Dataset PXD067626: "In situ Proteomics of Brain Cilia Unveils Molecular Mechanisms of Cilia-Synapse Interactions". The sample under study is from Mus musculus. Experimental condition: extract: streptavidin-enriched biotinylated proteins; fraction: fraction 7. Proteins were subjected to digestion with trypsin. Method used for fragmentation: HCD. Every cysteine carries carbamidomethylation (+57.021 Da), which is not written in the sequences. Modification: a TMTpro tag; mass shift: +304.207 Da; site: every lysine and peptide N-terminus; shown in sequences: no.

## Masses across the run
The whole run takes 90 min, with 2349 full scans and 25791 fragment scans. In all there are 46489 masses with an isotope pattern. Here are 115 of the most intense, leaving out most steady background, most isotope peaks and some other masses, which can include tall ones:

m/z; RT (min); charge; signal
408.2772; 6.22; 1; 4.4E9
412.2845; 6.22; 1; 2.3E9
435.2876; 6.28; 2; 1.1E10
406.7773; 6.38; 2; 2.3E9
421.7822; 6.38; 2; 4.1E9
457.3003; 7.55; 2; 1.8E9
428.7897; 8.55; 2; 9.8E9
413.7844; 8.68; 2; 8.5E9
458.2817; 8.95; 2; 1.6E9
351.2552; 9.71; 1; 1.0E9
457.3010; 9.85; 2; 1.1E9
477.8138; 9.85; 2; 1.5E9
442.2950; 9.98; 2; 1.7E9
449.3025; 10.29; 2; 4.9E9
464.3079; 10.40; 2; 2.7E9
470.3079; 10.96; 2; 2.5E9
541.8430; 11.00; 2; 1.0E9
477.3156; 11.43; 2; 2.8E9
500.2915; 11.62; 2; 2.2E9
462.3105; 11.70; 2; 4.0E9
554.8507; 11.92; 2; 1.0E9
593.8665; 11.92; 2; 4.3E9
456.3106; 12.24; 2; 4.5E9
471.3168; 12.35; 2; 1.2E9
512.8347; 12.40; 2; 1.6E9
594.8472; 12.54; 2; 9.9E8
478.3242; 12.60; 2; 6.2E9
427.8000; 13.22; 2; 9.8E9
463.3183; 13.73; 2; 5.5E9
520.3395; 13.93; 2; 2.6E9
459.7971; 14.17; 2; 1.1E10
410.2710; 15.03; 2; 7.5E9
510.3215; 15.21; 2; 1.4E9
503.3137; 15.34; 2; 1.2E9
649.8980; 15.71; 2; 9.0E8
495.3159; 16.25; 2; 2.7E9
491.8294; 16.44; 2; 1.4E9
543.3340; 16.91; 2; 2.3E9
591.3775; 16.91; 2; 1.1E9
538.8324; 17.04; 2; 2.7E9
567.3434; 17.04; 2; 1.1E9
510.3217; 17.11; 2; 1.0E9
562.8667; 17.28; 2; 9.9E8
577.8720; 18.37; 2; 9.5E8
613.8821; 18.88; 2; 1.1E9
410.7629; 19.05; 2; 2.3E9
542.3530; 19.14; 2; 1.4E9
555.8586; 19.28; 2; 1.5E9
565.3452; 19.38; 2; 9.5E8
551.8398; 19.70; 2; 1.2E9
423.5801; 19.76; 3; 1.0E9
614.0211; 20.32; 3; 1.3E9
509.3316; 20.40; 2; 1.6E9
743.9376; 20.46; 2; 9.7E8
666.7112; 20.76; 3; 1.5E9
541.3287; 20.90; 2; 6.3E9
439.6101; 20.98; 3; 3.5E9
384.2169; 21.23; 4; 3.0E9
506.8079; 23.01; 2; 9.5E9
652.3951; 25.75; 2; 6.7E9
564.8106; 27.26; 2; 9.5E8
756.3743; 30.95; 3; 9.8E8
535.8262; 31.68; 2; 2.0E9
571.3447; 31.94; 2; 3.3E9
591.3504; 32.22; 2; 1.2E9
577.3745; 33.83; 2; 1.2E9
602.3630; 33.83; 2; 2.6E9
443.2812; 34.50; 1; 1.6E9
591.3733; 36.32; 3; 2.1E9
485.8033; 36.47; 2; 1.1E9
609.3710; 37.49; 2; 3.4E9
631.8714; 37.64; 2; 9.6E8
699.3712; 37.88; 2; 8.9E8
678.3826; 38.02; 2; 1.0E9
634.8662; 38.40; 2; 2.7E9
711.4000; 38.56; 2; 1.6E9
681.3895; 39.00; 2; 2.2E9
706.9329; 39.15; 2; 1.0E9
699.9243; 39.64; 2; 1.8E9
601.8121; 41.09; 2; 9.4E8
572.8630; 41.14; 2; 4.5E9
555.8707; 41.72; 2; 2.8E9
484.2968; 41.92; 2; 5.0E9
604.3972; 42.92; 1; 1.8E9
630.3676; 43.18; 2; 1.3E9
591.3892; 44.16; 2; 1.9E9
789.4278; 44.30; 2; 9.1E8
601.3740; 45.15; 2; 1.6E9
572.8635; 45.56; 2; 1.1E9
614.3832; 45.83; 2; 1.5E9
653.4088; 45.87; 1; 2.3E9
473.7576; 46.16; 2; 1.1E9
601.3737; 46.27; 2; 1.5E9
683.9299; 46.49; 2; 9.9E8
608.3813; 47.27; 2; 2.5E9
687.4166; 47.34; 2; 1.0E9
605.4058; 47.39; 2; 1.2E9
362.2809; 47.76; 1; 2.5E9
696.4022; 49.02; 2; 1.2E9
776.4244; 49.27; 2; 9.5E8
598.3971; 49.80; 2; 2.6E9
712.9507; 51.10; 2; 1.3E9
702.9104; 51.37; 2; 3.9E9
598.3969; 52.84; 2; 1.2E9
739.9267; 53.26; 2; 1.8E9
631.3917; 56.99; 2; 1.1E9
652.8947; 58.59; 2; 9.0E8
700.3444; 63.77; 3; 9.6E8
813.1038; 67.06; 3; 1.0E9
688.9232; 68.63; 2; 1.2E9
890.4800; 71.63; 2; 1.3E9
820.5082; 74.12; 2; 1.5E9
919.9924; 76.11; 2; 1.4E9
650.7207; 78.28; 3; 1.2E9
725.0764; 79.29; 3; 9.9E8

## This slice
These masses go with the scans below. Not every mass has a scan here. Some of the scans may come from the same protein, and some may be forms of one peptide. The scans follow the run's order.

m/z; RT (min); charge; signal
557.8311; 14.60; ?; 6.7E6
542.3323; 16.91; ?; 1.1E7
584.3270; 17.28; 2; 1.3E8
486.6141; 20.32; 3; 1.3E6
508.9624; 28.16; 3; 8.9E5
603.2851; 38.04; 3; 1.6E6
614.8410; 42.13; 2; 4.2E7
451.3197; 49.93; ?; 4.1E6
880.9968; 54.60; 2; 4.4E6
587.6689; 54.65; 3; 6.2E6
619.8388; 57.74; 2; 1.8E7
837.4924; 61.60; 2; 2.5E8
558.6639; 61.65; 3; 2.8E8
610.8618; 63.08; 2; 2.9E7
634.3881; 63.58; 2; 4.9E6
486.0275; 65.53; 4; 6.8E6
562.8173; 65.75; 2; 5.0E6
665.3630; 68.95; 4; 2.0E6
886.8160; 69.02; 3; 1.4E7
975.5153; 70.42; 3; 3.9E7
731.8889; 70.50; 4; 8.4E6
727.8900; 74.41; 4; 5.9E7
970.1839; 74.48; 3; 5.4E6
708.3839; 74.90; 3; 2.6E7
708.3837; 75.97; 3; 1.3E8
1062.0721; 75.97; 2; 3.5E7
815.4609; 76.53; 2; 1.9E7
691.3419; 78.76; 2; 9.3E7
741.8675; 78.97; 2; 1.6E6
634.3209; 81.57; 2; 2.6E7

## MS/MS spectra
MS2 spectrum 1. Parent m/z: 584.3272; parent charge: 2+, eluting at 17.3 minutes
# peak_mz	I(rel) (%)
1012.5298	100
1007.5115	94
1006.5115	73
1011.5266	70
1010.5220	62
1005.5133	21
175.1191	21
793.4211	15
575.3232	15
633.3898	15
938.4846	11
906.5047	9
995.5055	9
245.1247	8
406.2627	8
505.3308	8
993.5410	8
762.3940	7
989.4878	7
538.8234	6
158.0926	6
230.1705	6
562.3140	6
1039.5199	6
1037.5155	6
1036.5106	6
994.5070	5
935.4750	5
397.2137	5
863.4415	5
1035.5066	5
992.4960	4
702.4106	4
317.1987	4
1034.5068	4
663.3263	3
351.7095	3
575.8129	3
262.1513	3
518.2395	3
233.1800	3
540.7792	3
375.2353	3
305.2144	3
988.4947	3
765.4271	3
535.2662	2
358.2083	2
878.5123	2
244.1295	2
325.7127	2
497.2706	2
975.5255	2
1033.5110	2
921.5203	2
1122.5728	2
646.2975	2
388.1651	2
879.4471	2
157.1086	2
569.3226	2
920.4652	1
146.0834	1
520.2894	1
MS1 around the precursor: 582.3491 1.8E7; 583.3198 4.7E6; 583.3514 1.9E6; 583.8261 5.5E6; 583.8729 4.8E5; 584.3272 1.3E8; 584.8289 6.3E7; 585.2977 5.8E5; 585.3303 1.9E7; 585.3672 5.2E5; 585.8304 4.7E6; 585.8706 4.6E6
Suggested sequence: TVQCLSR - almost certain, 99%
Protein: Propionyl-CoA carboxylase alpha chain, mitochondrial (Pcca, Q91ZA3)
Ions assigned: 175.12 (y1); 262.15 (y2); 375.24 (y3); 535.27 (y4); 663.33 (y5); 762.39 (y6); 406.26 (b1); 505.33 (b2); 633.39 (b3); 793.42 (b4); 906.50 (b5); 993.54 (b6); 157.11 (y1-H2O); 158.09 (y1-NH3); 245.12 (y2-NH3); 358.21 (y3-NH3); 518.24 (y4-NH3); 646.30 (y5-NH3); 975.53 (b6-H2O); 765.43 (a4); 878.51 (a5); 575.32 (prec-H2O^2+); 575.81 (prec-NH3^2+); 388.17 (internal VQC); 305.21 (whole tag)

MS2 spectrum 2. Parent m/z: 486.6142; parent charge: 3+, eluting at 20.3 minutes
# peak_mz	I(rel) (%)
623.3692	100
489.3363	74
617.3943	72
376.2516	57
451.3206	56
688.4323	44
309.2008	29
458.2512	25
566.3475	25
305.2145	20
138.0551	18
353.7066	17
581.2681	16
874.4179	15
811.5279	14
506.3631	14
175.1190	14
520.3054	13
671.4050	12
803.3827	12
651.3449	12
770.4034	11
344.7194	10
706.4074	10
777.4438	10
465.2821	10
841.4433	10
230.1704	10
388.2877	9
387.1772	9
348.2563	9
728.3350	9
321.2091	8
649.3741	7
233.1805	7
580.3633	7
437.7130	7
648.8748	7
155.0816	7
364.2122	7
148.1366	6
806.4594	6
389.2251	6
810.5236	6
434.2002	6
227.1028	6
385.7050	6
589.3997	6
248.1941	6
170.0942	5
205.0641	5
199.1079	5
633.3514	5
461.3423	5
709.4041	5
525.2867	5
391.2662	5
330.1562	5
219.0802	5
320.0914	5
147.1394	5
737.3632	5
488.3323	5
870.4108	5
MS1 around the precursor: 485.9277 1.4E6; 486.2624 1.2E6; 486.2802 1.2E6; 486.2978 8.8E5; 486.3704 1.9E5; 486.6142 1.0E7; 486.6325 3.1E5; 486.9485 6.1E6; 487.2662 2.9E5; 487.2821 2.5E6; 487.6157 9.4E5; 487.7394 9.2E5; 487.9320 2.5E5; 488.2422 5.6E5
Suggested sequence: AIQAM[Oxidation]GDK - almost certain, 99%
Protein: Propionyl-CoA carboxylase alpha chain, mitochondrial (Pcca, Q91ZA3)
Ions assigned: 451.32 (y1); 566.35 (y2); 623.37 (y3); 770.40 (y4); 385.71 (y4^2+); 841.44 (y5); 376.25 (b1); 489.34 (b2); 617.39 (b3); 688.43 (b4); 706.41 (y4-CH4SO); 353.71 (y4-CH4SO^2+); 777.44 (y5-CH4SO); 671.41 (b4-NH3); 348.26 (a1); 461.34 (a2); 589.40 (a3); 465.28 (prec-CH4SO^3+); 205.06 (internal M[Oxidation]G); 219.08 (internal AM[Oxidation]); 320.09 (internal M[Oxidation]GD); 305.21 (whole tag)

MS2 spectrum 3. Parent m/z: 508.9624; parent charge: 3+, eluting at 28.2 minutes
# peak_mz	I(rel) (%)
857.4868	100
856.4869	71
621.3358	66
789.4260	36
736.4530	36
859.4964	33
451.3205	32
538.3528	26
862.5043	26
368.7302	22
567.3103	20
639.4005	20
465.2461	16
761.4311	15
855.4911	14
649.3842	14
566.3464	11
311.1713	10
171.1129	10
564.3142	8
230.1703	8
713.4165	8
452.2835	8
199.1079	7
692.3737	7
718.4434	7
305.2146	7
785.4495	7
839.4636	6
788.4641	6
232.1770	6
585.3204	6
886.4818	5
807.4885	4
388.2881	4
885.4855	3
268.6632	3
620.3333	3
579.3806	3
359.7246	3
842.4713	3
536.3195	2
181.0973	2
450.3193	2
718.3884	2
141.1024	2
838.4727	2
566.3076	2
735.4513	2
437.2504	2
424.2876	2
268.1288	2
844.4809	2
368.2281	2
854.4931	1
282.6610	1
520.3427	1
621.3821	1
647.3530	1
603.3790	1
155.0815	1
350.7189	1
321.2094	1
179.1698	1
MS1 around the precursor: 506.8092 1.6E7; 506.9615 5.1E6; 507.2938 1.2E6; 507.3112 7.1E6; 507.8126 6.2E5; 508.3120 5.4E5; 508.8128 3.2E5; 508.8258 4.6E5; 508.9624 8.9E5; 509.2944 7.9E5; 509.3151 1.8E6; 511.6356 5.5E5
Suggested sequence: CVGPAPTSK - almost certain, 99%
Protein: Propionyl-CoA carboxylase alpha chain, mitochondrial (Pcca, Q91ZA3)
Ions assigned: 451.32 (y1); 538.35 (y2); 639.40 (y3); 736.45 (y4); 368.73 (y4^2+); 807.49 (y5); 465.25 (b1); 564.31 (b2); 621.34 (b3); 718.39 (b4); 789.43 (b5); 886.48 (b6); 520.34 (y2-H2O); 718.44 (y4-H2O); 359.72 (y4-H2O^2+); 437.25 (a1); 536.32 (a2); 761.43 (a5); 305.21 (whole tag)

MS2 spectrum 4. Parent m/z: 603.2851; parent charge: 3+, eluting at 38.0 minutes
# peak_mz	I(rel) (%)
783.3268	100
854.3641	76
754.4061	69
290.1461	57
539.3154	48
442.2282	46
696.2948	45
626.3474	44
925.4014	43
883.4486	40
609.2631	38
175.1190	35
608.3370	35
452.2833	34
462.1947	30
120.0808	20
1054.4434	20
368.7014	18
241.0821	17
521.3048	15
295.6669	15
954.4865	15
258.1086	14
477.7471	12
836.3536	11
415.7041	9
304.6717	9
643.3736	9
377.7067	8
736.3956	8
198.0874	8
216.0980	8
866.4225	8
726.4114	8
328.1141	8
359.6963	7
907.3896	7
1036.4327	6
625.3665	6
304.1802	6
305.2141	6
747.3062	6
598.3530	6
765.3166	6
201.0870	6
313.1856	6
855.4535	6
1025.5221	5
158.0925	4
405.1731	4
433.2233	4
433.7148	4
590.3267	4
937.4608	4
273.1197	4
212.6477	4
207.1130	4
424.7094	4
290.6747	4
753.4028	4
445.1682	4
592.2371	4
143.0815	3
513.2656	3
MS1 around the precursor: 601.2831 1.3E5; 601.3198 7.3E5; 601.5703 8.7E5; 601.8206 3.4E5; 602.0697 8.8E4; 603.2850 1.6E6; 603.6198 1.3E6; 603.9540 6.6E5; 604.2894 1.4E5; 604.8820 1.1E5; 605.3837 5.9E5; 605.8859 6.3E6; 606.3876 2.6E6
Suggested sequence: FSSQEAASSFGDDR - almost certain, 99%
Protein: Propionyl-CoA carboxylase alpha chain, mitochondrial (Pcca, Q91ZA3)
Ions assigned: 175.12 (y1); 290.15 (y2); 405.17 (y3); 462.19 (y4); 609.26 (y5); 696.29 (y6); 783.33 (y7); 854.36 (y8); 925.40 (y9); 1054.44 (y10); 452.28 (b1); 539.32 (b2); 626.35 (b3); 754.41 (b4); 883.45 (b5); 954.49 (b6); 1025.52 (b7); 158.09 (y1-NH3); 273.12 (y2-NH3); 445.17 (y4-NH3); 592.24 (y5-NH3); 765.32 (y7-H2O); 836.35 (y8-H2O); 907.39 (y9-H2O); 1036.43 (y10-H2O); 521.30 (b2-H2O); 608.34 (b3-H2O); 736.40 (b4-H2O); 866.42 (b5-NH3); 937.46 (b6-NH3); 598.35 (a3); 726.41 (a4); 855.45 (a5); 143.08 (internal AA); 198.09 (internal SQ-H2O); 201.09 (internal EA); 216.10 (internal SQ); 258.11 (internal QE); 120.08 (Imm-F); 305.21 (whole tag)

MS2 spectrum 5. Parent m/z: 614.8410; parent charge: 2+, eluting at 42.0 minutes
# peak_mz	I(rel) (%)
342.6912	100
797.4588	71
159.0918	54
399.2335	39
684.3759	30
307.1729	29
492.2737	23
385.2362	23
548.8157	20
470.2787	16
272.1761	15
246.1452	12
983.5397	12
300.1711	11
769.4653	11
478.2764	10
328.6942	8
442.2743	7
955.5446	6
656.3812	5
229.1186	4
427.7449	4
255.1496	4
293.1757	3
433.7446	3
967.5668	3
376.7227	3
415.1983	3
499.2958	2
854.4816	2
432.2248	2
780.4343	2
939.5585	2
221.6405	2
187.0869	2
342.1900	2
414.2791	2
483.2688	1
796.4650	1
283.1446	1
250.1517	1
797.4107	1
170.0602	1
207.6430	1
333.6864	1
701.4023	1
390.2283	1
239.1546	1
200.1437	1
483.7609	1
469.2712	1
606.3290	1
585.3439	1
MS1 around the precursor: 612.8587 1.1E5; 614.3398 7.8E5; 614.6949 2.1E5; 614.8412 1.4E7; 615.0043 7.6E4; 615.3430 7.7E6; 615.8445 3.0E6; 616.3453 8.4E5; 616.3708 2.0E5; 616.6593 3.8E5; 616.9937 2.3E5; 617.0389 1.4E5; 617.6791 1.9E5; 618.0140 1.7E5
Suggested sequence: HGNALWLN - almost certain, 99%
Protein: Propionyl-CoA carboxylase alpha chain, mitochondrial (Pcca, Q91ZA3)
Ions assigned: 246.15 (y2); 432.22 (y3); 442.27 (b1); 499.30 (b2); 684.38 (b4); 342.69 (b4^2+); 797.46 (b5); 399.23 (b5^2+); 983.54 (b6); 492.27 (b6^2+); 548.82 (b7^2+); 229.12 (y2-NH3); 415.20 (y3-NH3); 333.69 (b4-H2O^2+); 780.43 (b5-NH3); 390.23 (b5-H2O^2+); 483.27 (b6-H2O^2+); 483.76 (b6-NH3^2+); 414.28 (a1); 585.34 (a3); 656.38 (a4); 769.47 (a5); 955.54 (a6); 606.33 (prec-NH3^2+); 272.18 (internal LW-CO); 300.17 (internal LW); 159.09 (Imm-W)

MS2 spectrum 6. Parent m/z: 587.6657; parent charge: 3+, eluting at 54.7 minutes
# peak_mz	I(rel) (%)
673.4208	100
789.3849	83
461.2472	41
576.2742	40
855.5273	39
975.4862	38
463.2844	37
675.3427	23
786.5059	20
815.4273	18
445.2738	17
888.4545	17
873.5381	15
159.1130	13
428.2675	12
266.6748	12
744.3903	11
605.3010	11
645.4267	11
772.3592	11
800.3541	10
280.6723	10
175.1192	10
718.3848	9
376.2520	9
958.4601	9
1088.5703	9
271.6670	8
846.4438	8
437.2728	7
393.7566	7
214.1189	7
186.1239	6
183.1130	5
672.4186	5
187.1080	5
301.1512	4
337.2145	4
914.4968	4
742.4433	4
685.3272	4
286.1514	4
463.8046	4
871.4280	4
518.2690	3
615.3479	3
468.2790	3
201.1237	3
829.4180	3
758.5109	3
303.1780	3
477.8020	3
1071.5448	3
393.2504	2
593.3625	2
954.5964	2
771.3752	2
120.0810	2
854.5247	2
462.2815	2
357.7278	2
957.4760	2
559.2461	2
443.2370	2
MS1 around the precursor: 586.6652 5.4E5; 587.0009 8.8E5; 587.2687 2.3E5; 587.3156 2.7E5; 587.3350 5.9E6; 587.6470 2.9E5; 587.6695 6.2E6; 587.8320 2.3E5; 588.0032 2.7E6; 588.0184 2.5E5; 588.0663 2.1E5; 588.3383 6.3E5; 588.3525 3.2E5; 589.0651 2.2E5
Suggested sequence: ASPLLSVNVDGTQR - almost certain, 99%
Protein: Propionyl-CoA carboxylase alpha chain, mitochondrial (Pcca, Q91ZA3)
Ions assigned: 175.12 (y1); 303.18 (y2); 461.25 (y4); 576.27 (y5); 675.34 (y6); 789.38 (y7); 888.45 (y8); 975.49 (y9); 1088.57 (y10); 376.25 (b1); 463.28 (b2); 673.42 (b4); 786.51 (b5); 873.54 (b6); 286.15 (y2-NH3); 443.24 (y4-H2O); 559.25 (y5-NH3); 771.38 (y7-H2O); 772.36 (y7-NH3); 871.43 (y8-NH3); 957.48 (y9-H2O); 958.46 (y9-NH3); 1071.54 (y10-NH3); 445.27 (b2-H2O); 855.53 (b6-H2O); 954.60 (b7-H2O); 645.43 (a4); 758.51 (a5); 159.11 (internal SV-CO); 183.11 (internal LS-H2O); 186.12 (internal VN-CO); 187.11 (internal SV); 201.12 (internal LS); 214.12 (internal VN); 301.15 (internal SVN)

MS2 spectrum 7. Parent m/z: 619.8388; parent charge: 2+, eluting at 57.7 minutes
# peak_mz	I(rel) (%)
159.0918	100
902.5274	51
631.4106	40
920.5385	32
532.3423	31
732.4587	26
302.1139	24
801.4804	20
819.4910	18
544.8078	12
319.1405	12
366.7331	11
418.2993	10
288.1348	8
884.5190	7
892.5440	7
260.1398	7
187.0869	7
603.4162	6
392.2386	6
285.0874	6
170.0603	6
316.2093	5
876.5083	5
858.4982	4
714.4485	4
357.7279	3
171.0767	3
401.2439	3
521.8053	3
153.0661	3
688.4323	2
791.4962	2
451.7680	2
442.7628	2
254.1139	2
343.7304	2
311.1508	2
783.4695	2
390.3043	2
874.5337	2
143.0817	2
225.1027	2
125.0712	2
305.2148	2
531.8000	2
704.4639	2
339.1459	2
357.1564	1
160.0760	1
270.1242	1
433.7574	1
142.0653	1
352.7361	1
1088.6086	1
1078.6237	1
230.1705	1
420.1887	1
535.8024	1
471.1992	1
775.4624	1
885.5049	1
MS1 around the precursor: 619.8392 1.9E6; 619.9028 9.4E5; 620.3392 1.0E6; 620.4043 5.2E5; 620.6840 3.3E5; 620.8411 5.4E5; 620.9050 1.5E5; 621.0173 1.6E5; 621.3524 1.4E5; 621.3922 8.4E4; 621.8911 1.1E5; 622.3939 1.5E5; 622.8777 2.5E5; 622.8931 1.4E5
Suggested sequence: LNVTSTWN - almost certain, 99%
Protein: Propionyl-CoA carboxylase alpha chain, mitochondrial (Pcca, Q91ZA3)
Ions assigned: 319.14 (y2); 420.19 (y3); 418.30 (b1); 532.34 (b2); 631.41 (b3); 732.46 (b4); 819.49 (b5); 920.54 (b6); 302.11 (y2-NH3); 714.45 (b4-H2O); 801.48 (b5-H2O); 902.53 (b6-H2O); 1088.61 (b7-H2O); 390.30 (a1); 603.42 (a3); 704.46 (a4); 791.50 (a5); 892.54 (a6); 260.14 (internal TW-CO); 270.12 (internal TW-H2O); 288.13 (internal TW); 159.09 (Imm-W); 305.21 (whole tag)

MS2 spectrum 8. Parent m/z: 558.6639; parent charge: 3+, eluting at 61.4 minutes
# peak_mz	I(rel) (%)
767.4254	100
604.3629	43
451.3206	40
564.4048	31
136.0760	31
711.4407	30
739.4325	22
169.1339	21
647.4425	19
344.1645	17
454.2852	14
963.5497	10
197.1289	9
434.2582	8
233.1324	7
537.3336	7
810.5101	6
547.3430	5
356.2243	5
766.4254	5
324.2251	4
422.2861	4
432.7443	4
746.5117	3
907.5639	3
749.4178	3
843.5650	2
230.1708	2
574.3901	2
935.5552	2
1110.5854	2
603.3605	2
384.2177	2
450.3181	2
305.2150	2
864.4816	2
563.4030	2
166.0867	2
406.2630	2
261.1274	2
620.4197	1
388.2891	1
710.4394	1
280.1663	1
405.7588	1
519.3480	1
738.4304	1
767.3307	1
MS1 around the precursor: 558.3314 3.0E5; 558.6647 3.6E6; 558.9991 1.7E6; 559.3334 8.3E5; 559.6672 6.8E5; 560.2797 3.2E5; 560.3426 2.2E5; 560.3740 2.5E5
Suggested sequence: EIGYPVM[Oxidation]IK - almost certain, 99%
Protein: Propionyl-CoA carboxylase alpha chain, mitochondrial (Pcca, Q91ZA3)
Ions assigned: 451.32 (y1); 564.40 (y2); 711.44 (y3); 356.22 (y3^2+); 810.51 (y4); 405.76 (y4^2+); 907.56 (y5); 454.29 (y5^2+); 434.26 (b1); 547.34 (b2); 604.36 (b3); 767.43 (b4); 864.48 (b5); 963.55 (b6); 1110.59 (b7); 647.44 (y3-CH4SO); 324.23 (y3-CH4SO^2+); 746.51 (y4-CH4SO); 843.57 (y5-CH4SO); 422.29 (y5-CH4SO^2+); 749.42 (b4-H2O); 406.26 (a1); 519.35 (a2); 739.43 (a4); 935.56 (a6); 537.33 (prec-CH4SO^3+); 169.13 (internal PV-CO); 197.13 (internal PV); 233.13 (internal M[Oxidation]I-CO); 261.13 (internal M[Oxidation]I); 344.16 (internal PVM[Oxidation]); 136.08 (Imm-Y); 305.22 (whole tag)

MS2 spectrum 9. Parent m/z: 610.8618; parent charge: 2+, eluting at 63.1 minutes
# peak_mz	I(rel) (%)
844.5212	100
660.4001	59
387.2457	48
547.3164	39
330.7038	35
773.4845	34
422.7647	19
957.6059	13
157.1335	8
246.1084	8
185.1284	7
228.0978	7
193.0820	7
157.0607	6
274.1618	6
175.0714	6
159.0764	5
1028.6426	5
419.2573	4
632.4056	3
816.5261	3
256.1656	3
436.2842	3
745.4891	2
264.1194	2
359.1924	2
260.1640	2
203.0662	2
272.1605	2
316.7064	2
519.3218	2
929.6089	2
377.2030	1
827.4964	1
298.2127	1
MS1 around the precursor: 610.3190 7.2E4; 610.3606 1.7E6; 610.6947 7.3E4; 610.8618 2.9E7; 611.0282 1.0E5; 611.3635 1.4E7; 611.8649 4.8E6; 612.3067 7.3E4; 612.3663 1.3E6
Suggested sequence: NQLLAIASS - almost certain, 99%
Protein: Propionyl-CoA carboxylase alpha chain, mitochondrial (Pcca, Q91ZA3)
Ions assigned: 193.08 (y2); 264.12 (y3); 377.20 (y4); 419.26 (b1); 547.32 (b2); 660.40 (b3); 773.48 (b4); 844.52 (b5); 957.61 (b6); 1028.64 (b7); 175.07 (y2-H2O); 246.11 (y3-H2O); 359.19 (y4-H2O); 827.50 (b5-NH3); 519.32 (a2); 632.41 (a3); 745.49 (a4); 816.53 (a5); 929.61 (a6); 157.13 (internal LA-CO); 159.08 (internal AS); 185.13 (internal LA); 256.17 (internal AIA); 272.16 (internal IAS); 298.21 (internal LLA)

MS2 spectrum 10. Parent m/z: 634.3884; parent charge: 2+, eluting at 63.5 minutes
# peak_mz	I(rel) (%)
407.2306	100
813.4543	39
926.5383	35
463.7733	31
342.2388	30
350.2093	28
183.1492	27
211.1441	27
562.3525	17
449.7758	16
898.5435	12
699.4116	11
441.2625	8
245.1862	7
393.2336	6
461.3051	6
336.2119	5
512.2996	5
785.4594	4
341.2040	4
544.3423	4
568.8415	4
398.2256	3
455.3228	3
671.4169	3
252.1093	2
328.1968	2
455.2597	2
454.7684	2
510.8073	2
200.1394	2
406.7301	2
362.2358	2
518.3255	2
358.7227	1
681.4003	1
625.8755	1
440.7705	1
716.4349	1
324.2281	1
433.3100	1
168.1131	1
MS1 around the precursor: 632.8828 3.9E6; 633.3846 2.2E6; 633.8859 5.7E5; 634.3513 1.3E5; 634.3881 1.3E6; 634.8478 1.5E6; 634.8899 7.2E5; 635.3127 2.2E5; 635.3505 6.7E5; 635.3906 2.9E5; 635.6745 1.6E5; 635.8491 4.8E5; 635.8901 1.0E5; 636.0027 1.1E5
Suggested sequence: GVTHNIPLL - almost certain, 99%
Protein: Propionyl-CoA carboxylase alpha chain, mitochondrial (Pcca, Q91ZA3)
Ions assigned: 245.19 (y2); 342.24 (y3); 455.32 (y4); 362.24 (b1); 461.31 (b2); 562.35 (b3); 699.41 (b4); 350.21 (b4^2+); 813.45 (b5); 407.23 (b5^2+); 926.54 (b6); 463.77 (b6^2+); 512.30 (b7^2+); 568.84 (b8^2+); 324.23 (y3-H2O); 544.34 (b3-H2O); 681.40 (b4-H2O); 341.20 (b4-H2O^2+); 398.23 (b5-H2O^2+); 454.77 (b6-H2O^2+); 455.26 (b6-NH3^2+); 433.31 (a2); 671.42 (a4); 785.46 (a5); 898.54 (a6); 625.88 (prec-NH3^2+); 183.15 (internal IP-CO); 211.14 (internal IP); 252.11 (internal HN)

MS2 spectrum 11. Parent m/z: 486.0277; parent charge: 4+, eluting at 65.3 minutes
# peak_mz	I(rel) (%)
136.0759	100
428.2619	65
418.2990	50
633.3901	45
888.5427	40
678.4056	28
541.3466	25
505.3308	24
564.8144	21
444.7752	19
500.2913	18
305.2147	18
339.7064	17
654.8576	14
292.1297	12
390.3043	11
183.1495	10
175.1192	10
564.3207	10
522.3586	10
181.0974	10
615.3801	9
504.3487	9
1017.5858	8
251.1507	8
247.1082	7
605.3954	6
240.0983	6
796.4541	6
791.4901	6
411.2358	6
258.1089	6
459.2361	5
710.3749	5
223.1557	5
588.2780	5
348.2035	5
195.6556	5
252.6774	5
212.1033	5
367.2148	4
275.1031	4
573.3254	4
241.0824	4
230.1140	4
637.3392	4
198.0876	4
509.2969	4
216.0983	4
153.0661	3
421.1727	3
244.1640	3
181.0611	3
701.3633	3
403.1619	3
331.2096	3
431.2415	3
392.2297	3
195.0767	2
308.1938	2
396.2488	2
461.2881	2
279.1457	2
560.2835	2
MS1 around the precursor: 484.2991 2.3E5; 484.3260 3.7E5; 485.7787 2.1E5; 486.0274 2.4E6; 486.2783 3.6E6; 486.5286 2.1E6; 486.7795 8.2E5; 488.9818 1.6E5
Suggested sequence: LSQYQEPIHLPGVR - almost certain, 99%
Protein: Propionyl-CoA carboxylase alpha chain, mitochondrial (Pcca, Q91ZA3)
Ions assigned: 175.12 (y1); 331.21 (y3); 428.26 (y4); 541.35 (y5); 678.41 (y6); 339.71 (y6^2+); 791.49 (y7); 396.25 (y7^2+); 888.54 (y8); 444.78 (y8^2+); 1017.59 (y9); 509.30 (y9^2+); 573.33 (y10^2+); 654.86 (y11^2+); 418.30 (b1); 505.33 (b2); 633.39 (b3); 796.45 (b4); 411.24 (y4-NH3); 500.29 (y9-H2O^2+); 564.32 (y10-H2O^2+); 564.81 (y10-NH3^2+); 710.37 (y12-NH3^2+); 615.38 (b3-H2O); 390.30 (a1); 605.40 (a3); 198.09 (internal SQ-H2O); 216.10 (internal SQ); 223.16 (internal IH-CO); 230.11 (internal QE-CO); 240.10 (internal QE-H2O); 251.15 (internal IH); 258.11 (internal QE); 292.13 (internal QY); 348.20 (internal PIH); 403.16 (internal YQE-H2O); 421.17 (internal YQE); 461.29 (internal PIHL); 136.08 (Imm-Y); 305.21 (whole tag)

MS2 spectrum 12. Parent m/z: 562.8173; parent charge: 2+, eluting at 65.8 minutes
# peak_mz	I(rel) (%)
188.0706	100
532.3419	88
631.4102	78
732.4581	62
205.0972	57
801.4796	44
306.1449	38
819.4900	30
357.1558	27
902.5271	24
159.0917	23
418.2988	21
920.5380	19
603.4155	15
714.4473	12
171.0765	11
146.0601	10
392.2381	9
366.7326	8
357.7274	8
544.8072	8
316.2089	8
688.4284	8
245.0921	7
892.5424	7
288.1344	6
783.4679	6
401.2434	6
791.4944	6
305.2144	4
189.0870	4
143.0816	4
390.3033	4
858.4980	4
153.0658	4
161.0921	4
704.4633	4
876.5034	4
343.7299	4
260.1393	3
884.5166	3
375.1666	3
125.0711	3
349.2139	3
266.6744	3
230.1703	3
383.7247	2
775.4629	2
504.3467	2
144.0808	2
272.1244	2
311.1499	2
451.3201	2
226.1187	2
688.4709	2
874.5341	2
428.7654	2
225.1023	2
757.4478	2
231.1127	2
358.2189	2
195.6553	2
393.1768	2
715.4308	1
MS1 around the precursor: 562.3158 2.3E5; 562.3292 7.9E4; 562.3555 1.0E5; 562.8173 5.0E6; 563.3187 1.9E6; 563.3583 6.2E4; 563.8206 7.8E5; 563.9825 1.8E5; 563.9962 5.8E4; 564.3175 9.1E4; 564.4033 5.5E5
Against scan 7, the neutral mass is about 114.04 Da lighter. The peaks in common include that scan's b1, b2, b3, b4, b5 and b6. Shifted by that mass: scan 7's y2 to 205.10 (y1 here), y3 to 306.14 (y2 here).
Suggested sequence: LNVTSTW - almost certain, 99%
Protein: Propionyl-CoA carboxylase alpha chain, mitochondrial (Pcca, Q91ZA3)
Ions assigned: 205.10 (y1); 306.14 (y2); 393.18 (y3); 418.30 (b1); 532.34 (b2); 631.41 (b3); 732.46 (b4); 819.49 (b5); 920.54 (b6); 288.13 (y2-H2O); 375.17 (y3-H2O); 714.45 (b4-H2O); 715.43 (b4-NH3); 801.48 (b5-H2O); 902.53 (b6-H2O); 390.30 (a1); 504.35 (a2); 603.42 (a3); 704.46 (a4); 791.49 (a5); 892.54 (a6); 161.09 (internal TS-CO); 171.08 (internal TS-H2O); 189.09 (internal TS); 159.09 (Imm-W); 305.21 (whole tag)

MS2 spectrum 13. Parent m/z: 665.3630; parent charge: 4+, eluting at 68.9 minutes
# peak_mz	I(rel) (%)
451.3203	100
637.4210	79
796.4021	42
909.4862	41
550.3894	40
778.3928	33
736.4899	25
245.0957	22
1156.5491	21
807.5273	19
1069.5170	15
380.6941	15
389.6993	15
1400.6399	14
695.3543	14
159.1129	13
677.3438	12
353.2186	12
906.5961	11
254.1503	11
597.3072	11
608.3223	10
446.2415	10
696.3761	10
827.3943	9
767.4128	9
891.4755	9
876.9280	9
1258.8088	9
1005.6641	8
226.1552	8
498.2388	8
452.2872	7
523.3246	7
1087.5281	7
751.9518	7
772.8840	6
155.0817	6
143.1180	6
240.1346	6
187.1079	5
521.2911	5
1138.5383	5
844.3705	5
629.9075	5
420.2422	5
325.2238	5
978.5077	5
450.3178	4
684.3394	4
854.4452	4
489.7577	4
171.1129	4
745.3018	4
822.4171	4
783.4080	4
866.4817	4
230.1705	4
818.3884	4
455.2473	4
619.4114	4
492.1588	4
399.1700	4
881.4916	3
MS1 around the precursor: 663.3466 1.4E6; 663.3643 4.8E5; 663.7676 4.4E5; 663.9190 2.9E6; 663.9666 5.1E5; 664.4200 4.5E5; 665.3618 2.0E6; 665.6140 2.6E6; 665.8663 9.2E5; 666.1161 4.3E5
Suggested sequence: DTSSTLCSPM[Oxidation]PGVVVAVSVK - highly likely, 95%; DTSSTLCSP[Oxidation]MPGVVVAVSVK - less likely, 5%
Protein: Propionyl-CoA carboxylase alpha chain, mitochondrial (Pcca, Q91ZA3)
Ions assigned, taking the likeliest candidate: 451.32 (y1); 550.39 (y2); 637.42 (y3); 736.49 (y4); 807.53 (y5); 906.60 (y6); 1005.66 (y7); 1258.81 (y10); 629.91 (y10^2+); 751.95 (y12^2+); 420.24 (b1); 521.29 (b2); 608.32 (b3); 695.35 (b4); 796.40 (b5); 909.49 (b6); 1069.52 (b7); 1156.55 (b8); 1400.64 (b10); 619.41 (y3-H2O); 866.48 (y14-H2O^2+); 677.34 (b4-H2O); 778.39 (b5-H2O); 891.48 (b6-H2O); 1138.54 (b8-H2O); 881.49 (a6); 143.12 (internal VA-CO); 155.08 (internal PG); 159.11 (internal VS-CO); 171.11 (internal VA); 187.11 (internal VS); 245.10 (internal PM[Oxidation]); 254.15 (internal PGV); 353.22 (internal PGVV); 399.17 (internal PM[Oxidation]PG); 452.29 (internal PGVVV); 492.16 (internal CSPM[Oxidation]); 498.24 (internal PM[Oxidation]PGV); 523.32 (internal PGVVVA); 597.31 (internal PM[Oxidation]PGVV)

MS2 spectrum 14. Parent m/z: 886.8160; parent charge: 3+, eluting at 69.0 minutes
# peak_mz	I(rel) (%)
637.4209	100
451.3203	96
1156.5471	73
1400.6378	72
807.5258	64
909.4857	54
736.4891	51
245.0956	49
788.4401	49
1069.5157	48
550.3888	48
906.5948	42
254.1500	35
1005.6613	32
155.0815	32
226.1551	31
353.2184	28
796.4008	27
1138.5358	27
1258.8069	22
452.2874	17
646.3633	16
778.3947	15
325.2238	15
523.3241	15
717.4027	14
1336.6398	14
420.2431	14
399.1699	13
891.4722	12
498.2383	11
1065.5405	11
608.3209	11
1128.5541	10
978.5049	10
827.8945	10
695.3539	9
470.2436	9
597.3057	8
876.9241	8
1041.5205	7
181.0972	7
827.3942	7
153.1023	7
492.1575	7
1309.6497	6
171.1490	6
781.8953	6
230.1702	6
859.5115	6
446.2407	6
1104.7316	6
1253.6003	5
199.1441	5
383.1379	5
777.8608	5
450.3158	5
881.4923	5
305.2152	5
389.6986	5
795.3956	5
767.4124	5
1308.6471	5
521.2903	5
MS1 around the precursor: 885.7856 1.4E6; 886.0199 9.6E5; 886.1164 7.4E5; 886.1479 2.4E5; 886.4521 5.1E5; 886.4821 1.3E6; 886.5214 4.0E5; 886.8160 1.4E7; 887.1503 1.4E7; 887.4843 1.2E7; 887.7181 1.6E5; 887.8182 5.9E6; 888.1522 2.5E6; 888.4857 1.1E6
The same neutral mass as scan 13, in a different charge state and at about the same time. Shared peaks include scan 13's y1, y2, y3, y4, y5, y6, y7 and y10.
Suggested sequence: DTSSTLCSPM[Oxidation]PGVVVAVSVK - highly likely, 95%
Protein: Propionyl-CoA carboxylase alpha chain, mitochondrial (Pcca, Q91ZA3)
Ions assigned: 451.32 (y1); 550.39 (y2); 637.42 (y3); 736.49 (y4); 807.53 (y5); 906.59 (y6); 1005.66 (y7); 1104.73 (y8); 1258.81 (y10); 420.24 (b1); 521.29 (b2); 608.32 (b3); 695.35 (b4); 796.40 (b5); 909.49 (b6); 1069.52 (b7); 1156.55 (b8); 1253.60 (b9); 1400.64 (b10); 778.39 (b5-H2O); 891.47 (b6-H2O); 1138.54 (b8-H2O); 1336.64 (b10-CH4SO); 881.49 (a6); 1041.52 (a7); 1128.55 (a8); 155.08 (internal PG); 171.15 (internal VV-CO); 199.14 (internal VV); 245.10 (internal PM[Oxidation]); 254.15 (internal PGV); 353.22 (internal PGVV); 399.17 (internal PM[Oxidation]PG); 452.29 (internal PGVVV); 492.16 (internal CSPM[Oxidation]); 498.24 (internal PM[Oxidation]PGV); 523.32 (internal PGVVVA); 597.31 (internal PM[Oxidation]PGVV); 305.22 (whole tag)

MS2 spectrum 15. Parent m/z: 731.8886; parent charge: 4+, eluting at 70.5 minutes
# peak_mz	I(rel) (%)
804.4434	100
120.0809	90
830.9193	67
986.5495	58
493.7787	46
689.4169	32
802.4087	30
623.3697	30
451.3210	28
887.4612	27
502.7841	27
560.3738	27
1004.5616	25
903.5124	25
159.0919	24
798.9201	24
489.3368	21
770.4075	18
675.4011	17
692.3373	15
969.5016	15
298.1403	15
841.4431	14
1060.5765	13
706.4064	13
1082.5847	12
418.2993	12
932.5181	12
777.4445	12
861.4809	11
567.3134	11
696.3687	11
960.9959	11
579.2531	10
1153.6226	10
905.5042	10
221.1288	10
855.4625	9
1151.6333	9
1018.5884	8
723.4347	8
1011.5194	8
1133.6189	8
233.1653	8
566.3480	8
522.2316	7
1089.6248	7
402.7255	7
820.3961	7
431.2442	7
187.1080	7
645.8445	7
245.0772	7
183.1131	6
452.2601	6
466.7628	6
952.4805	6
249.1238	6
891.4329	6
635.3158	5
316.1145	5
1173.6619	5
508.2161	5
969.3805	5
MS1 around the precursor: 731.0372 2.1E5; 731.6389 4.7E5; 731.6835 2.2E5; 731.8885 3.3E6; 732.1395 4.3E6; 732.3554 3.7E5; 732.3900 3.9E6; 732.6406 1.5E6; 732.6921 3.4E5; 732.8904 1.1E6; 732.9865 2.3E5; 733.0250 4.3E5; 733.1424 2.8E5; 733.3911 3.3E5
Compared with scan 2, this peptide measures about 1466.70 Da heavier. Recurring here: that scan's y1, y2, y3, y4 and y5.
Suggested sequence: LAAEDVTFIGPDTHAIQAM[Oxidation]GDK - almost certain, 99%
Protein: Propionyl-CoA carboxylase alpha chain, mitochondrial (Pcca, Q91ZA3)
Ions assigned: 451.32 (y1); 566.35 (y2); 623.37 (y3); 770.41 (y4); 841.44 (y5); 969.50 (y6); 1082.58 (y7); 1153.62 (y8); 645.84 (y9^2+); 696.37 (y10^2+); 802.41 (y12^2+); 830.92 (y13^2+); 887.46 (y14^2+); 961.00 (y15^2+); 1011.52 (y16^2+); 418.30 (b1); 489.34 (b2); 560.37 (b3); 689.42 (b4); 804.44 (b5); 903.51 (b6); 1004.56 (b7); 1151.63 (b8); 706.41 (y4-CH4SO); 777.44 (y5-CH4SO); 905.50 (y6-CH4SO); 952.48 (y6-NH3); 1018.59 (y7-CH4SO); 1089.62 (y8-CH4SO); 798.92 (y13-CH4SO^2+); 855.46 (y14-CH4SO^2+); 986.55 (b7-H2O); 1133.62 (b8-H2O); 221.13 (internal TF-CO); 245.08 (internal ED); 249.12 (internal TF); 316.11 (internal AED); 522.23 (internal PDTHA); 635.32 (internal PDTHAI); 120.08 (Imm-F)

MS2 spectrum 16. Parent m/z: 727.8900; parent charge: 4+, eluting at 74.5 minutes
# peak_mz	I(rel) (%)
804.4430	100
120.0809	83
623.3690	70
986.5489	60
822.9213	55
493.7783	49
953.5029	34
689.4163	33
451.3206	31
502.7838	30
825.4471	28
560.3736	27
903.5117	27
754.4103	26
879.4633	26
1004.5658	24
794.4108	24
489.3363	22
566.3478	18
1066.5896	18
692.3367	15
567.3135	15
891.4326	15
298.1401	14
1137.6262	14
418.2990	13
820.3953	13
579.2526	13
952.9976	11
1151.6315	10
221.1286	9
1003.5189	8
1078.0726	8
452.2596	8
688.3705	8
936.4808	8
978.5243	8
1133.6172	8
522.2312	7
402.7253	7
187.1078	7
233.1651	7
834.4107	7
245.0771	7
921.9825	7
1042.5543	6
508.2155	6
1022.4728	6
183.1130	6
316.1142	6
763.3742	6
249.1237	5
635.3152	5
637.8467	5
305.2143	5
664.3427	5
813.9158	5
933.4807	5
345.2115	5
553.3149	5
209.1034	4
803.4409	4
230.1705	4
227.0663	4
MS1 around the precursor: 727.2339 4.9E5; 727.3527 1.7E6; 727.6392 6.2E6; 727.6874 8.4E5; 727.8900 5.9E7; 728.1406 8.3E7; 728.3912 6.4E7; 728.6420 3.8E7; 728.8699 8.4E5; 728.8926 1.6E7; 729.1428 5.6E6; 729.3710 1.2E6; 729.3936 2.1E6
Against scan 15, the neutral mass is about 15.99 Da lighter. The peaks in common include scan 15's b4, b5, b6, b7, b8, y1, y2 and y3. Moved by the same mass: that scan's y4 to 754.41, y5 to 825.45, y6 to 953.50, y7 to 1066.59, y8 to 1137.63.
Suggested sequence: LAAEDVTFIGPDTHAIQAMGDK - almost certain, 99%
Protein: Propionyl-CoA carboxylase alpha chain, mitochondrial (Pcca, Q91ZA3)
Ions assigned: 451.32 (y1); 566.35 (y2); 623.37 (y3); 754.41 (y4); 825.45 (y5); 953.50 (y6); 1066.59 (y7); 1137.63 (y8); 637.85 (y9^2+); 688.37 (y10^2+); 794.41 (y12^2+); 822.92 (y13^2+); 879.46 (y14^2+); 953.00 (y15^2+); 1003.52 (y16^2+); 418.30 (b1); 489.34 (b2); 560.37 (b3); 689.42 (b4); 804.44 (b5); 903.51 (b6); 1004.57 (b7); 1151.63 (b8); 921.98 (b15^2+); 978.52 (b16^2+); 1042.55 (b17^2+); 1078.07 (b18^2+); 936.48 (y6-NH3); 813.92 (y13-H2O^2+); 986.55 (b7-H2O); 1133.62 (b8-H2O); 209.10 (internal HA); 221.13 (internal TF-CO); 227.07 (internal ED-H2O); 245.08 (internal ED); 249.12 (internal TF); 316.11 (internal AED); 522.23 (internal PDTHA); 635.32 (internal PDTHAI); 120.08 (Imm-F); 305.21 (whole tag)

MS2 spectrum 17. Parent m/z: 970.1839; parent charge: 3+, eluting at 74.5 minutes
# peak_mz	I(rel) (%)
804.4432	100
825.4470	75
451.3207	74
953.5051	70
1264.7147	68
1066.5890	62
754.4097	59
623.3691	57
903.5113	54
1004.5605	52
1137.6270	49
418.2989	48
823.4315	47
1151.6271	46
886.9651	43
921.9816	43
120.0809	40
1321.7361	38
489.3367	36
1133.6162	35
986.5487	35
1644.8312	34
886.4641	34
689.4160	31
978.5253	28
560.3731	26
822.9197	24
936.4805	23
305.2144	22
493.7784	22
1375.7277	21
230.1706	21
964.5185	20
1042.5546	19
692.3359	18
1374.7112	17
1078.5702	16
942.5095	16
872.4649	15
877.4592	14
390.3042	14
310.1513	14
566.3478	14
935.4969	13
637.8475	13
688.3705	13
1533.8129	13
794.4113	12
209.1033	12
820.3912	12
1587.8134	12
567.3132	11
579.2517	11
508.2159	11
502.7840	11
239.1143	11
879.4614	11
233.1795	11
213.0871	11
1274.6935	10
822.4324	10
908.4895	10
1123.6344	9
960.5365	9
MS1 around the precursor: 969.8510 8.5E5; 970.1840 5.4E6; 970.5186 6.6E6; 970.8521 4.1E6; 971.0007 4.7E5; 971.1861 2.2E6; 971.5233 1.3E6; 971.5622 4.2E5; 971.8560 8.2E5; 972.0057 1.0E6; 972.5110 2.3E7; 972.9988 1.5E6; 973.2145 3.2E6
The same neutral mass as scan 16, at another charge and at about the same time. The peaks in common include scan 16's y6, y7, y8, y9^2+, y10^2+, y12^2+, y13^2+ and y14^2+.
Suggested sequence: LAAEDVTFIGPDTHAIQAMGDK - almost certain, 99%
Protein: Propionyl-CoA carboxylase alpha chain, mitochondrial (Pcca, Q91ZA3)
Ions assigned: 451.32 (y1); 566.35 (y2); 623.37 (y3); 754.41 (y4); 825.45 (y5); 953.51 (y6); 1066.59 (y7); 1137.63 (y8); 1274.69 (y9); 637.85 (y9^2+); 1375.73 (y10); 688.37 (y10^2+); 1587.81 (y12); 794.41 (y12^2+); 1644.83 (y13); 822.92 (y13^2+); 879.46 (y14^2+); 418.30 (b1); 489.34 (b2); 560.37 (b3); 689.42 (b4); 804.44 (b5); 903.51 (b6); 1004.56 (b7); 1151.63 (b8); 1264.71 (b9); 1321.74 (b10); 1533.81 (b12); 886.46 (b14^2+); 921.98 (b15^2+); 978.53 (b16^2+); 1042.55 (b17^2+); 935.50 (y6-H2O); 936.48 (y6-NH3); 986.55 (b7-H2O); 1133.62 (b8-H2O); 877.46 (b14-H2O^2+); 390.30 (a1); 1123.63 (a8); 964.52 (prec-NH3^3+); 209.10 (internal HA); 213.09 (internal PD); 239.11 (internal TH); 310.15 (internal THA); 120.08 (Imm-F); 305.21 (whole tag); 886.97 (b14^2+ 13C)

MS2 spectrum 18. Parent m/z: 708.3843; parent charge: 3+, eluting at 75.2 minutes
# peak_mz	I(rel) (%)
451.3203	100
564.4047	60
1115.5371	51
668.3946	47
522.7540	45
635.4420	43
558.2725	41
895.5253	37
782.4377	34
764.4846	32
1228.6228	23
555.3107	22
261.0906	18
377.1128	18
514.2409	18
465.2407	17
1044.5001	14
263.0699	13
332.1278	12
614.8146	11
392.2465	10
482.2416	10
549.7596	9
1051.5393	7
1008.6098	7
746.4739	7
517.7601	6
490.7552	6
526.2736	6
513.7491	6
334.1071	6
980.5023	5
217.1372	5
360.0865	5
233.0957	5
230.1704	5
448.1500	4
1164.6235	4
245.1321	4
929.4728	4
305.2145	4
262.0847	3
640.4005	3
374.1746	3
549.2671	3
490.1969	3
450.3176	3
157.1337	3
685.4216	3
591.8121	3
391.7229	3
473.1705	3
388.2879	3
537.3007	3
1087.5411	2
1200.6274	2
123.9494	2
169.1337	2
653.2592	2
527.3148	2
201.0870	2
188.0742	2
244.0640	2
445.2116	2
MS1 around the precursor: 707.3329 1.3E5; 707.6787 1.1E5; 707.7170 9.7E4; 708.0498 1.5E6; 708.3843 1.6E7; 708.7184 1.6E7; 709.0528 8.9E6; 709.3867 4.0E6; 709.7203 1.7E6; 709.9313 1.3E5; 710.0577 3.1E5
Suggested sequence: SYLNM[Oxidation]DAIMEAIK - almost certain, 99%
Protein: Propionyl-CoA carboxylase alpha chain, mitochondrial (Pcca, Q91ZA3)
Ions assigned: 451.32 (y1); 564.40 (y2); 635.44 (y3); 764.48 (y4); 895.53 (y5); 1008.61 (y6); 392.25 (b1); 555.31 (b2); 668.39 (b3); 782.44 (b4); 929.47 (b5); 1044.50 (b6); 1115.54 (b7); 1228.62 (b8); 746.47 (y4-H2O); 537.30 (b2-H2O); 980.50 (b6-CH4SO); 1051.54 (b7-CH4SO); 1164.62 (b8-CH4SO); 527.31 (a2); 640.40 (a3); 1087.54 (a7); 1200.63 (a8); 201.09 (internal EA); 217.14 (internal IM-CO); 233.10 (internal ME-CO); 245.13 (internal IM); 261.09 (internal ME); 262.08 (internal NM[Oxidation]); 263.07 (internal M[Oxidation]D); 332.13 (internal MEA); 334.11 (internal M[Oxidation]DA); 374.17 (internal IME); 377.11 (internal NM[Oxidation]D); 445.21 (internal AIME); 448.15 (internal NM[Oxidation]DA); 490.20 (internal LNM[Oxidation]D); 305.21 (whole tag)

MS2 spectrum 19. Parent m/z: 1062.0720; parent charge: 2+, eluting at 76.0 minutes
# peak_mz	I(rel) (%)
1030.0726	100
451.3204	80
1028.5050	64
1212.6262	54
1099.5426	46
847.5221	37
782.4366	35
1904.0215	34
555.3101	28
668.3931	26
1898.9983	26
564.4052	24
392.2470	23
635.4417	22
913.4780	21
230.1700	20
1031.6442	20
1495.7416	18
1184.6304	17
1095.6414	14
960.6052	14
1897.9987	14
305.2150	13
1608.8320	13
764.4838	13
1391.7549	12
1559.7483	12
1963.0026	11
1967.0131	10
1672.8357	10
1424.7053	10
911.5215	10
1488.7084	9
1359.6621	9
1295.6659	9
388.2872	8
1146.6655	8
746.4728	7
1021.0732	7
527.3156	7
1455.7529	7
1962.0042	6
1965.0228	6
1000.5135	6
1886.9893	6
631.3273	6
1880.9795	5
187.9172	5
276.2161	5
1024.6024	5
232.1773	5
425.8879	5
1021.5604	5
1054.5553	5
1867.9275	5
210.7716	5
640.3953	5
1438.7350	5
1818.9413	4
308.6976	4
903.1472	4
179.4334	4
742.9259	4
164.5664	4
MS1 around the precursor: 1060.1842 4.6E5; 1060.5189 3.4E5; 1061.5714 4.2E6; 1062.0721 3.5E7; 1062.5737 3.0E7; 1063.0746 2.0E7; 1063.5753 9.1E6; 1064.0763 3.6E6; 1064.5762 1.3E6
The same neutral mass as scan 18, in a different charge state. A modification may sit on another residue here, which would move the fragments between the two sites. Recurring here: scan 18's b1, b2, b3, b4, y1, y2, y3 and y4.
Suggested sequence: SYLNMDAIM[Oxidation]EAIK - almost certain, 99%
Protein: Propionyl-CoA carboxylase alpha chain, mitochondrial (Pcca, Q91ZA3)
Ions assigned: 451.32 (y1); 564.41 (y2); 635.44 (y3); 764.48 (y4); 911.52 (y5); 1024.60 (y6); 1095.64 (y7); 1455.75 (y10); 392.25 (b1); 555.31 (b2); 668.39 (b3); 782.44 (b4); 913.48 (b5); 1028.51 (b6); 1099.54 (b7); 1212.63 (b8); 1359.66 (b9); 1488.71 (b10); 1559.75 (b11); 1672.84 (b12); 746.47 (y4-H2O); 847.52 (y5-CH4SO); 960.61 (y6-CH4SO); 1031.64 (y7-CH4SO); 1146.67 (y8-CH4SO); 1391.75 (y10-CH4SO); 1438.74 (y10-NH3); 1295.67 (b9-CH4SO); 1424.71 (b10-CH4SO); 1495.74 (b11-CH4SO); 1608.83 (b12-CH4SO); 527.32 (a2); 640.40 (a3); 1000.51 (a6); 1184.63 (a8); 1030.07 (prec-CH4SO^2+); 305.22 (whole tag)

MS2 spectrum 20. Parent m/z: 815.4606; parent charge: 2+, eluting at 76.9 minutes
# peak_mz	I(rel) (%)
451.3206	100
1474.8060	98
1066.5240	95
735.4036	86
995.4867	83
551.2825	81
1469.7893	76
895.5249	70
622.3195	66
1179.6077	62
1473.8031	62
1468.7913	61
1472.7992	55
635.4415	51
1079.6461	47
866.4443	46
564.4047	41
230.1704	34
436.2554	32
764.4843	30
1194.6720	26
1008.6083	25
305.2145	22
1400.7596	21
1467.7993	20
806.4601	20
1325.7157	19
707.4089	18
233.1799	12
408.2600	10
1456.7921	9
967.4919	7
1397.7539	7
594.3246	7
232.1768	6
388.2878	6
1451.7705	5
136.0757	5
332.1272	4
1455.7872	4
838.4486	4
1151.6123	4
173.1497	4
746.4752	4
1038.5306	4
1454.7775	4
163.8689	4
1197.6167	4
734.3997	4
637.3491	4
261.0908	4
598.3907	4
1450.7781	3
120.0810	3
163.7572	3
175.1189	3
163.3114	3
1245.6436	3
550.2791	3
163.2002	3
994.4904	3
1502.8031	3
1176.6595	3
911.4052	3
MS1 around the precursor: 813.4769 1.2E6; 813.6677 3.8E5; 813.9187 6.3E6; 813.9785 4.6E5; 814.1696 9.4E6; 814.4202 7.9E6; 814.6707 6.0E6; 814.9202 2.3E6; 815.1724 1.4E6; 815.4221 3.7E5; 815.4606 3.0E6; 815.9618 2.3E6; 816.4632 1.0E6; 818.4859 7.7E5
Compared with scan 19, the neutral mass is about 493.22 Da lighter. The peaks in common include that scan's y1, y2, y3 and y4. Shifted by that mass: scan 19's b9 to 866.44 (b5 here), b10 to 995.49 (b6 here), b11 to 1066.52 (b7 here), b12 to 1179.61 (b8 here).
Suggested sequence: MDAIMEAIK - almost certain, 99%
Protein: Propionyl-CoA carboxylase alpha chain, mitochondrial (Pcca, Q91ZA3)
Ions assigned: 451.32 (y1); 564.40 (y2); 635.44 (y3); 764.48 (y4); 895.52 (y5); 1008.61 (y6); 1079.65 (y7); 1194.67 (y8); 436.26 (b1); 551.28 (b2); 622.32 (b3); 735.40 (b4); 866.44 (b5); 995.49 (b6); 1066.52 (b7); 1179.61 (b8); 746.48 (y4-H2O); 1176.66 (y8-H2O); 408.26 (a1); 594.32 (a3); 707.41 (a4); 838.45 (a5); 967.49 (a6); 1038.53 (a7); 1151.61 (a8); 806.46 (prec-H2O^2+); 261.09 (internal ME); 332.13 (internal MEA); 305.21 (whole tag)

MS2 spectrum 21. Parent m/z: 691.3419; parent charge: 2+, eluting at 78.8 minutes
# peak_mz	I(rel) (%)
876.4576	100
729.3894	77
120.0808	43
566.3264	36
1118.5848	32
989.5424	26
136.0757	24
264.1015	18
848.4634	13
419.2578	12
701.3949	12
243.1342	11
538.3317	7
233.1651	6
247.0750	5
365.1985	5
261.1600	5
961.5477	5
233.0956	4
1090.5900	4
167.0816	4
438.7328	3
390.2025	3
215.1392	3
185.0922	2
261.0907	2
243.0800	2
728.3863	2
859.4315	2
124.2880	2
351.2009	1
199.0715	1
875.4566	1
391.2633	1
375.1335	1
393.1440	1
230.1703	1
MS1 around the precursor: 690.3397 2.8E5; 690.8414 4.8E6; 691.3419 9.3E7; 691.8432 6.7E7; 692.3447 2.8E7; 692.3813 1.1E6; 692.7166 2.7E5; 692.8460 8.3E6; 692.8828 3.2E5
Suggested sequence: NFYFLEMN - almost certain, 99%
Protein: Propionyl-CoA carboxylase alpha chain, mitochondrial (Pcca, Q91ZA3)
Ions assigned: 264.10 (y2); 393.14 (y3); 419.26 (b1); 566.33 (b2); 729.39 (b3); 876.46 (b4); 989.54 (b5); 1118.58 (b6); 247.08 (y2-NH3); 375.13 (y3-H2O); 859.43 (b4-NH3); 391.26 (a1); 538.33 (a2); 701.39 (a3); 848.46 (a4); 961.55 (a5); 1090.59 (a6); 215.14 (internal LE-CO); 233.10 (internal EM-CO); 233.17 (internal FL-CO); 243.08 (internal EM-H2O); 243.13 (internal LE); 261.09 (internal EM); 261.16 (internal FL); 390.20 (internal FLE); 120.08 (Imm-F); 136.08 (Imm-Y)

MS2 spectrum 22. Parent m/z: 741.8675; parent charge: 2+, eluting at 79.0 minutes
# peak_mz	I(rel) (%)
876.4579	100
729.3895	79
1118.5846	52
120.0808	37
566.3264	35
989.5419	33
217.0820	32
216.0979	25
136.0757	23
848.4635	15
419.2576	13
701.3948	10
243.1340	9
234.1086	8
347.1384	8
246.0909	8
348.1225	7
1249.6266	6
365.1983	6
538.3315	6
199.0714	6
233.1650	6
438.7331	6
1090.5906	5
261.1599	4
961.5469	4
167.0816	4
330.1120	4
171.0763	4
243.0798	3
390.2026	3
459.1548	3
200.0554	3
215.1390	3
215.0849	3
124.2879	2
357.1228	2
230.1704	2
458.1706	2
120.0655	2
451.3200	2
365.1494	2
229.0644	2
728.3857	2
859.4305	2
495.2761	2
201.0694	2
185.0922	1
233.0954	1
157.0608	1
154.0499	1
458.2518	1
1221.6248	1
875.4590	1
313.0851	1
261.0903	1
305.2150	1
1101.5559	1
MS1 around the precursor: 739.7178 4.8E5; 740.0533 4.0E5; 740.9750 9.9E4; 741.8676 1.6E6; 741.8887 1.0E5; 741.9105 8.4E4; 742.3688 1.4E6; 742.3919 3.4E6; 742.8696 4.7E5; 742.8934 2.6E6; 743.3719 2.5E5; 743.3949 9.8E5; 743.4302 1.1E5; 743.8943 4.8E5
Compared with scan 21, the neutral mass is about 101.05 Da heavier. Shared peaks include scan 21's b1, b2, b3, b4, b5 and b6. Moved by the same mass: scan 21's y2 to 365.15 (y3 here).
Suggested sequence: NFYFLEMNT - almost certain, 99%
Protein: Propionyl-CoA carboxylase alpha chain, mitochondrial (Pcca, Q91ZA3)
Ions assigned: 120.07 (y1); 234.11 (y2); 365.15 (y3); 419.26 (b1); 566.33 (b2); 729.39 (b3); 876.46 (b4); 989.54 (b5); 1118.58 (b6); 1249.63 (b7); 216.10 (y2-H2O); 217.08 (y2-NH3); 347.14 (y3-H2O); 348.12 (y3-NH3); 859.43 (b4-NH3); 1101.56 (b6-NH3); 538.33 (a2); 701.39 (a3); 848.46 (a4); 961.55 (a5); 1090.59 (a6); 1221.62 (a7); 215.14 (internal LE-CO); 233.10 (internal EM-CO); 233.17 (internal FL-CO); 243.08 (internal EM-H2O); 243.13 (internal LE); 246.09 (internal MN); 261.09 (internal EM); 261.16 (internal FL); 390.20 (internal FLE); 120.08 (Imm-F); 136.08 (Imm-Y); 305.22 (whole tag)

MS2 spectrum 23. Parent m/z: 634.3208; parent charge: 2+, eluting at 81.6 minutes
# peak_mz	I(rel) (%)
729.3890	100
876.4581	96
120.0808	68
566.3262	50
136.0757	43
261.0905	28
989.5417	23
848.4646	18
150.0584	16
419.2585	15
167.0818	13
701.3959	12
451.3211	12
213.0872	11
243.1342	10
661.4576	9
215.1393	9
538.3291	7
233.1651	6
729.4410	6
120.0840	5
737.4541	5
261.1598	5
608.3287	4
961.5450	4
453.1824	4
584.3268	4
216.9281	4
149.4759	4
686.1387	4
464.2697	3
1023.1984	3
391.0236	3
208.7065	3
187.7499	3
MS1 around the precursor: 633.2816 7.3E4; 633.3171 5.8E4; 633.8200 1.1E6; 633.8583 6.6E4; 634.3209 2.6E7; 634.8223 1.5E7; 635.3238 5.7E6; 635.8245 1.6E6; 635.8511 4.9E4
Compared with scan 21, this peptide measures about 114.04 Da lighter. Recurring here: that scan's b1, b2, b3, b4 and b5. Shifted by that mass: scan 21's y2 to 150.06 (y1 here).
Suggested sequence: NFYFLEM - almost certain, 99%
Protein: Propionyl-CoA carboxylase alpha chain, mitochondrial (Pcca, Q91ZA3)
Ions assigned: 150.06 (y1); 419.26 (b1); 566.33 (b2); 729.39 (b3); 876.46 (b4); 989.54 (b5); 261.09 (y2-H2O); 538.33 (a2); 701.40 (a3); 848.46 (a4); 961.55 (a5); 215.14 (internal LE-CO); 233.17 (internal FL-CO); 243.13 (internal LE); 261.16 (internal FL); 120.08 (Imm-F); 136.08 (Imm-Y)

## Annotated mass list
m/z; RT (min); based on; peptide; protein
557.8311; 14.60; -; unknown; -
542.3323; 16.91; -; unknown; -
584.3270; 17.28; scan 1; TVQCLSR; Pcca
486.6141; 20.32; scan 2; AIQAM[Oxidation]GDK; Pcca
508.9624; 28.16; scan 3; CVGPAPTSK; Pcca
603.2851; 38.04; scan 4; FSSQEAASSFGDDR; Pcca
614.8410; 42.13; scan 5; HGNALWLN; Pcca
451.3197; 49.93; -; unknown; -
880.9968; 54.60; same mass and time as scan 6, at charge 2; ASPLLSVNVDGTQR; Pcca
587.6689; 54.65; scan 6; ASPLLSVNVDGTQR; Pcca
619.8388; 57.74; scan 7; LNVTSTWN; Pcca
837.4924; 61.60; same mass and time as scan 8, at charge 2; EIGYPVM[Oxidation]IK; Pcca
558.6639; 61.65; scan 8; EIGYPVM[Oxidation]IK; Pcca
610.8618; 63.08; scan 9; NQLLAIASS; Pcca
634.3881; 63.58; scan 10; GVTHNIPLL; Pcca
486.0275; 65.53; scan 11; LSQYQEPIHLPGVR; Pcca
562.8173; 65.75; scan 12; LNVTSTW; Pcca
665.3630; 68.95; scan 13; DTSSTLCSPM[Oxidation]PGVVVAVSVK (site uncertain); Pcca
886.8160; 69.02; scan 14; DTSSTLCSPM[Oxidation]PGVVVAVSVK; Pcca
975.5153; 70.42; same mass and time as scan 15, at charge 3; LAAEDVTFIGPDTHAIQAM[Oxidation]GDK; Pcca
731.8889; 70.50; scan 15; LAAEDVTFIGPDTHAIQAM[Oxidation]GDK; Pcca
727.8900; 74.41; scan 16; LAAEDVTFIGPDTHAIQAMGDK; Pcca
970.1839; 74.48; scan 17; LAAEDVTFIGPDTHAIQAMGDK; Pcca
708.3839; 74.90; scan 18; SYLNM[Oxidation]DAIMEAIK; Pcca
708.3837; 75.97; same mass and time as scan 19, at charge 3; SYLNMDAIM[Oxidation]EAIK; Pcca
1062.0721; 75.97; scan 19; SYLNMDAIM[Oxidation]EAIK; Pcca
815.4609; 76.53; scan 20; MDAIMEAIK; Pcca
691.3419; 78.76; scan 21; NFYFLEMN; Pcca
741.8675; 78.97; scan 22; NFYFLEMNT; Pcca
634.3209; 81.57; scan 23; NFYFLEM; Pcca

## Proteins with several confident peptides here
- Scans 1, 2, 3, 4, 5, 6, 7, 8, 9, 10, 11, 12, 13, 14, 15, 16, 17, 18, 19, 20, 21, 22 and 23: 19 peptides of Propionyl-CoA carboxylase alpha chain, mitochondrial (Pcca, Q91ZA3). These scans cover residues 107-128, 152-173, 207-215, 240-253, 275-282, 340-348, 413-426, 473-481, 519-527, 586-593, 595-615 and 653-672 of its 724 residues.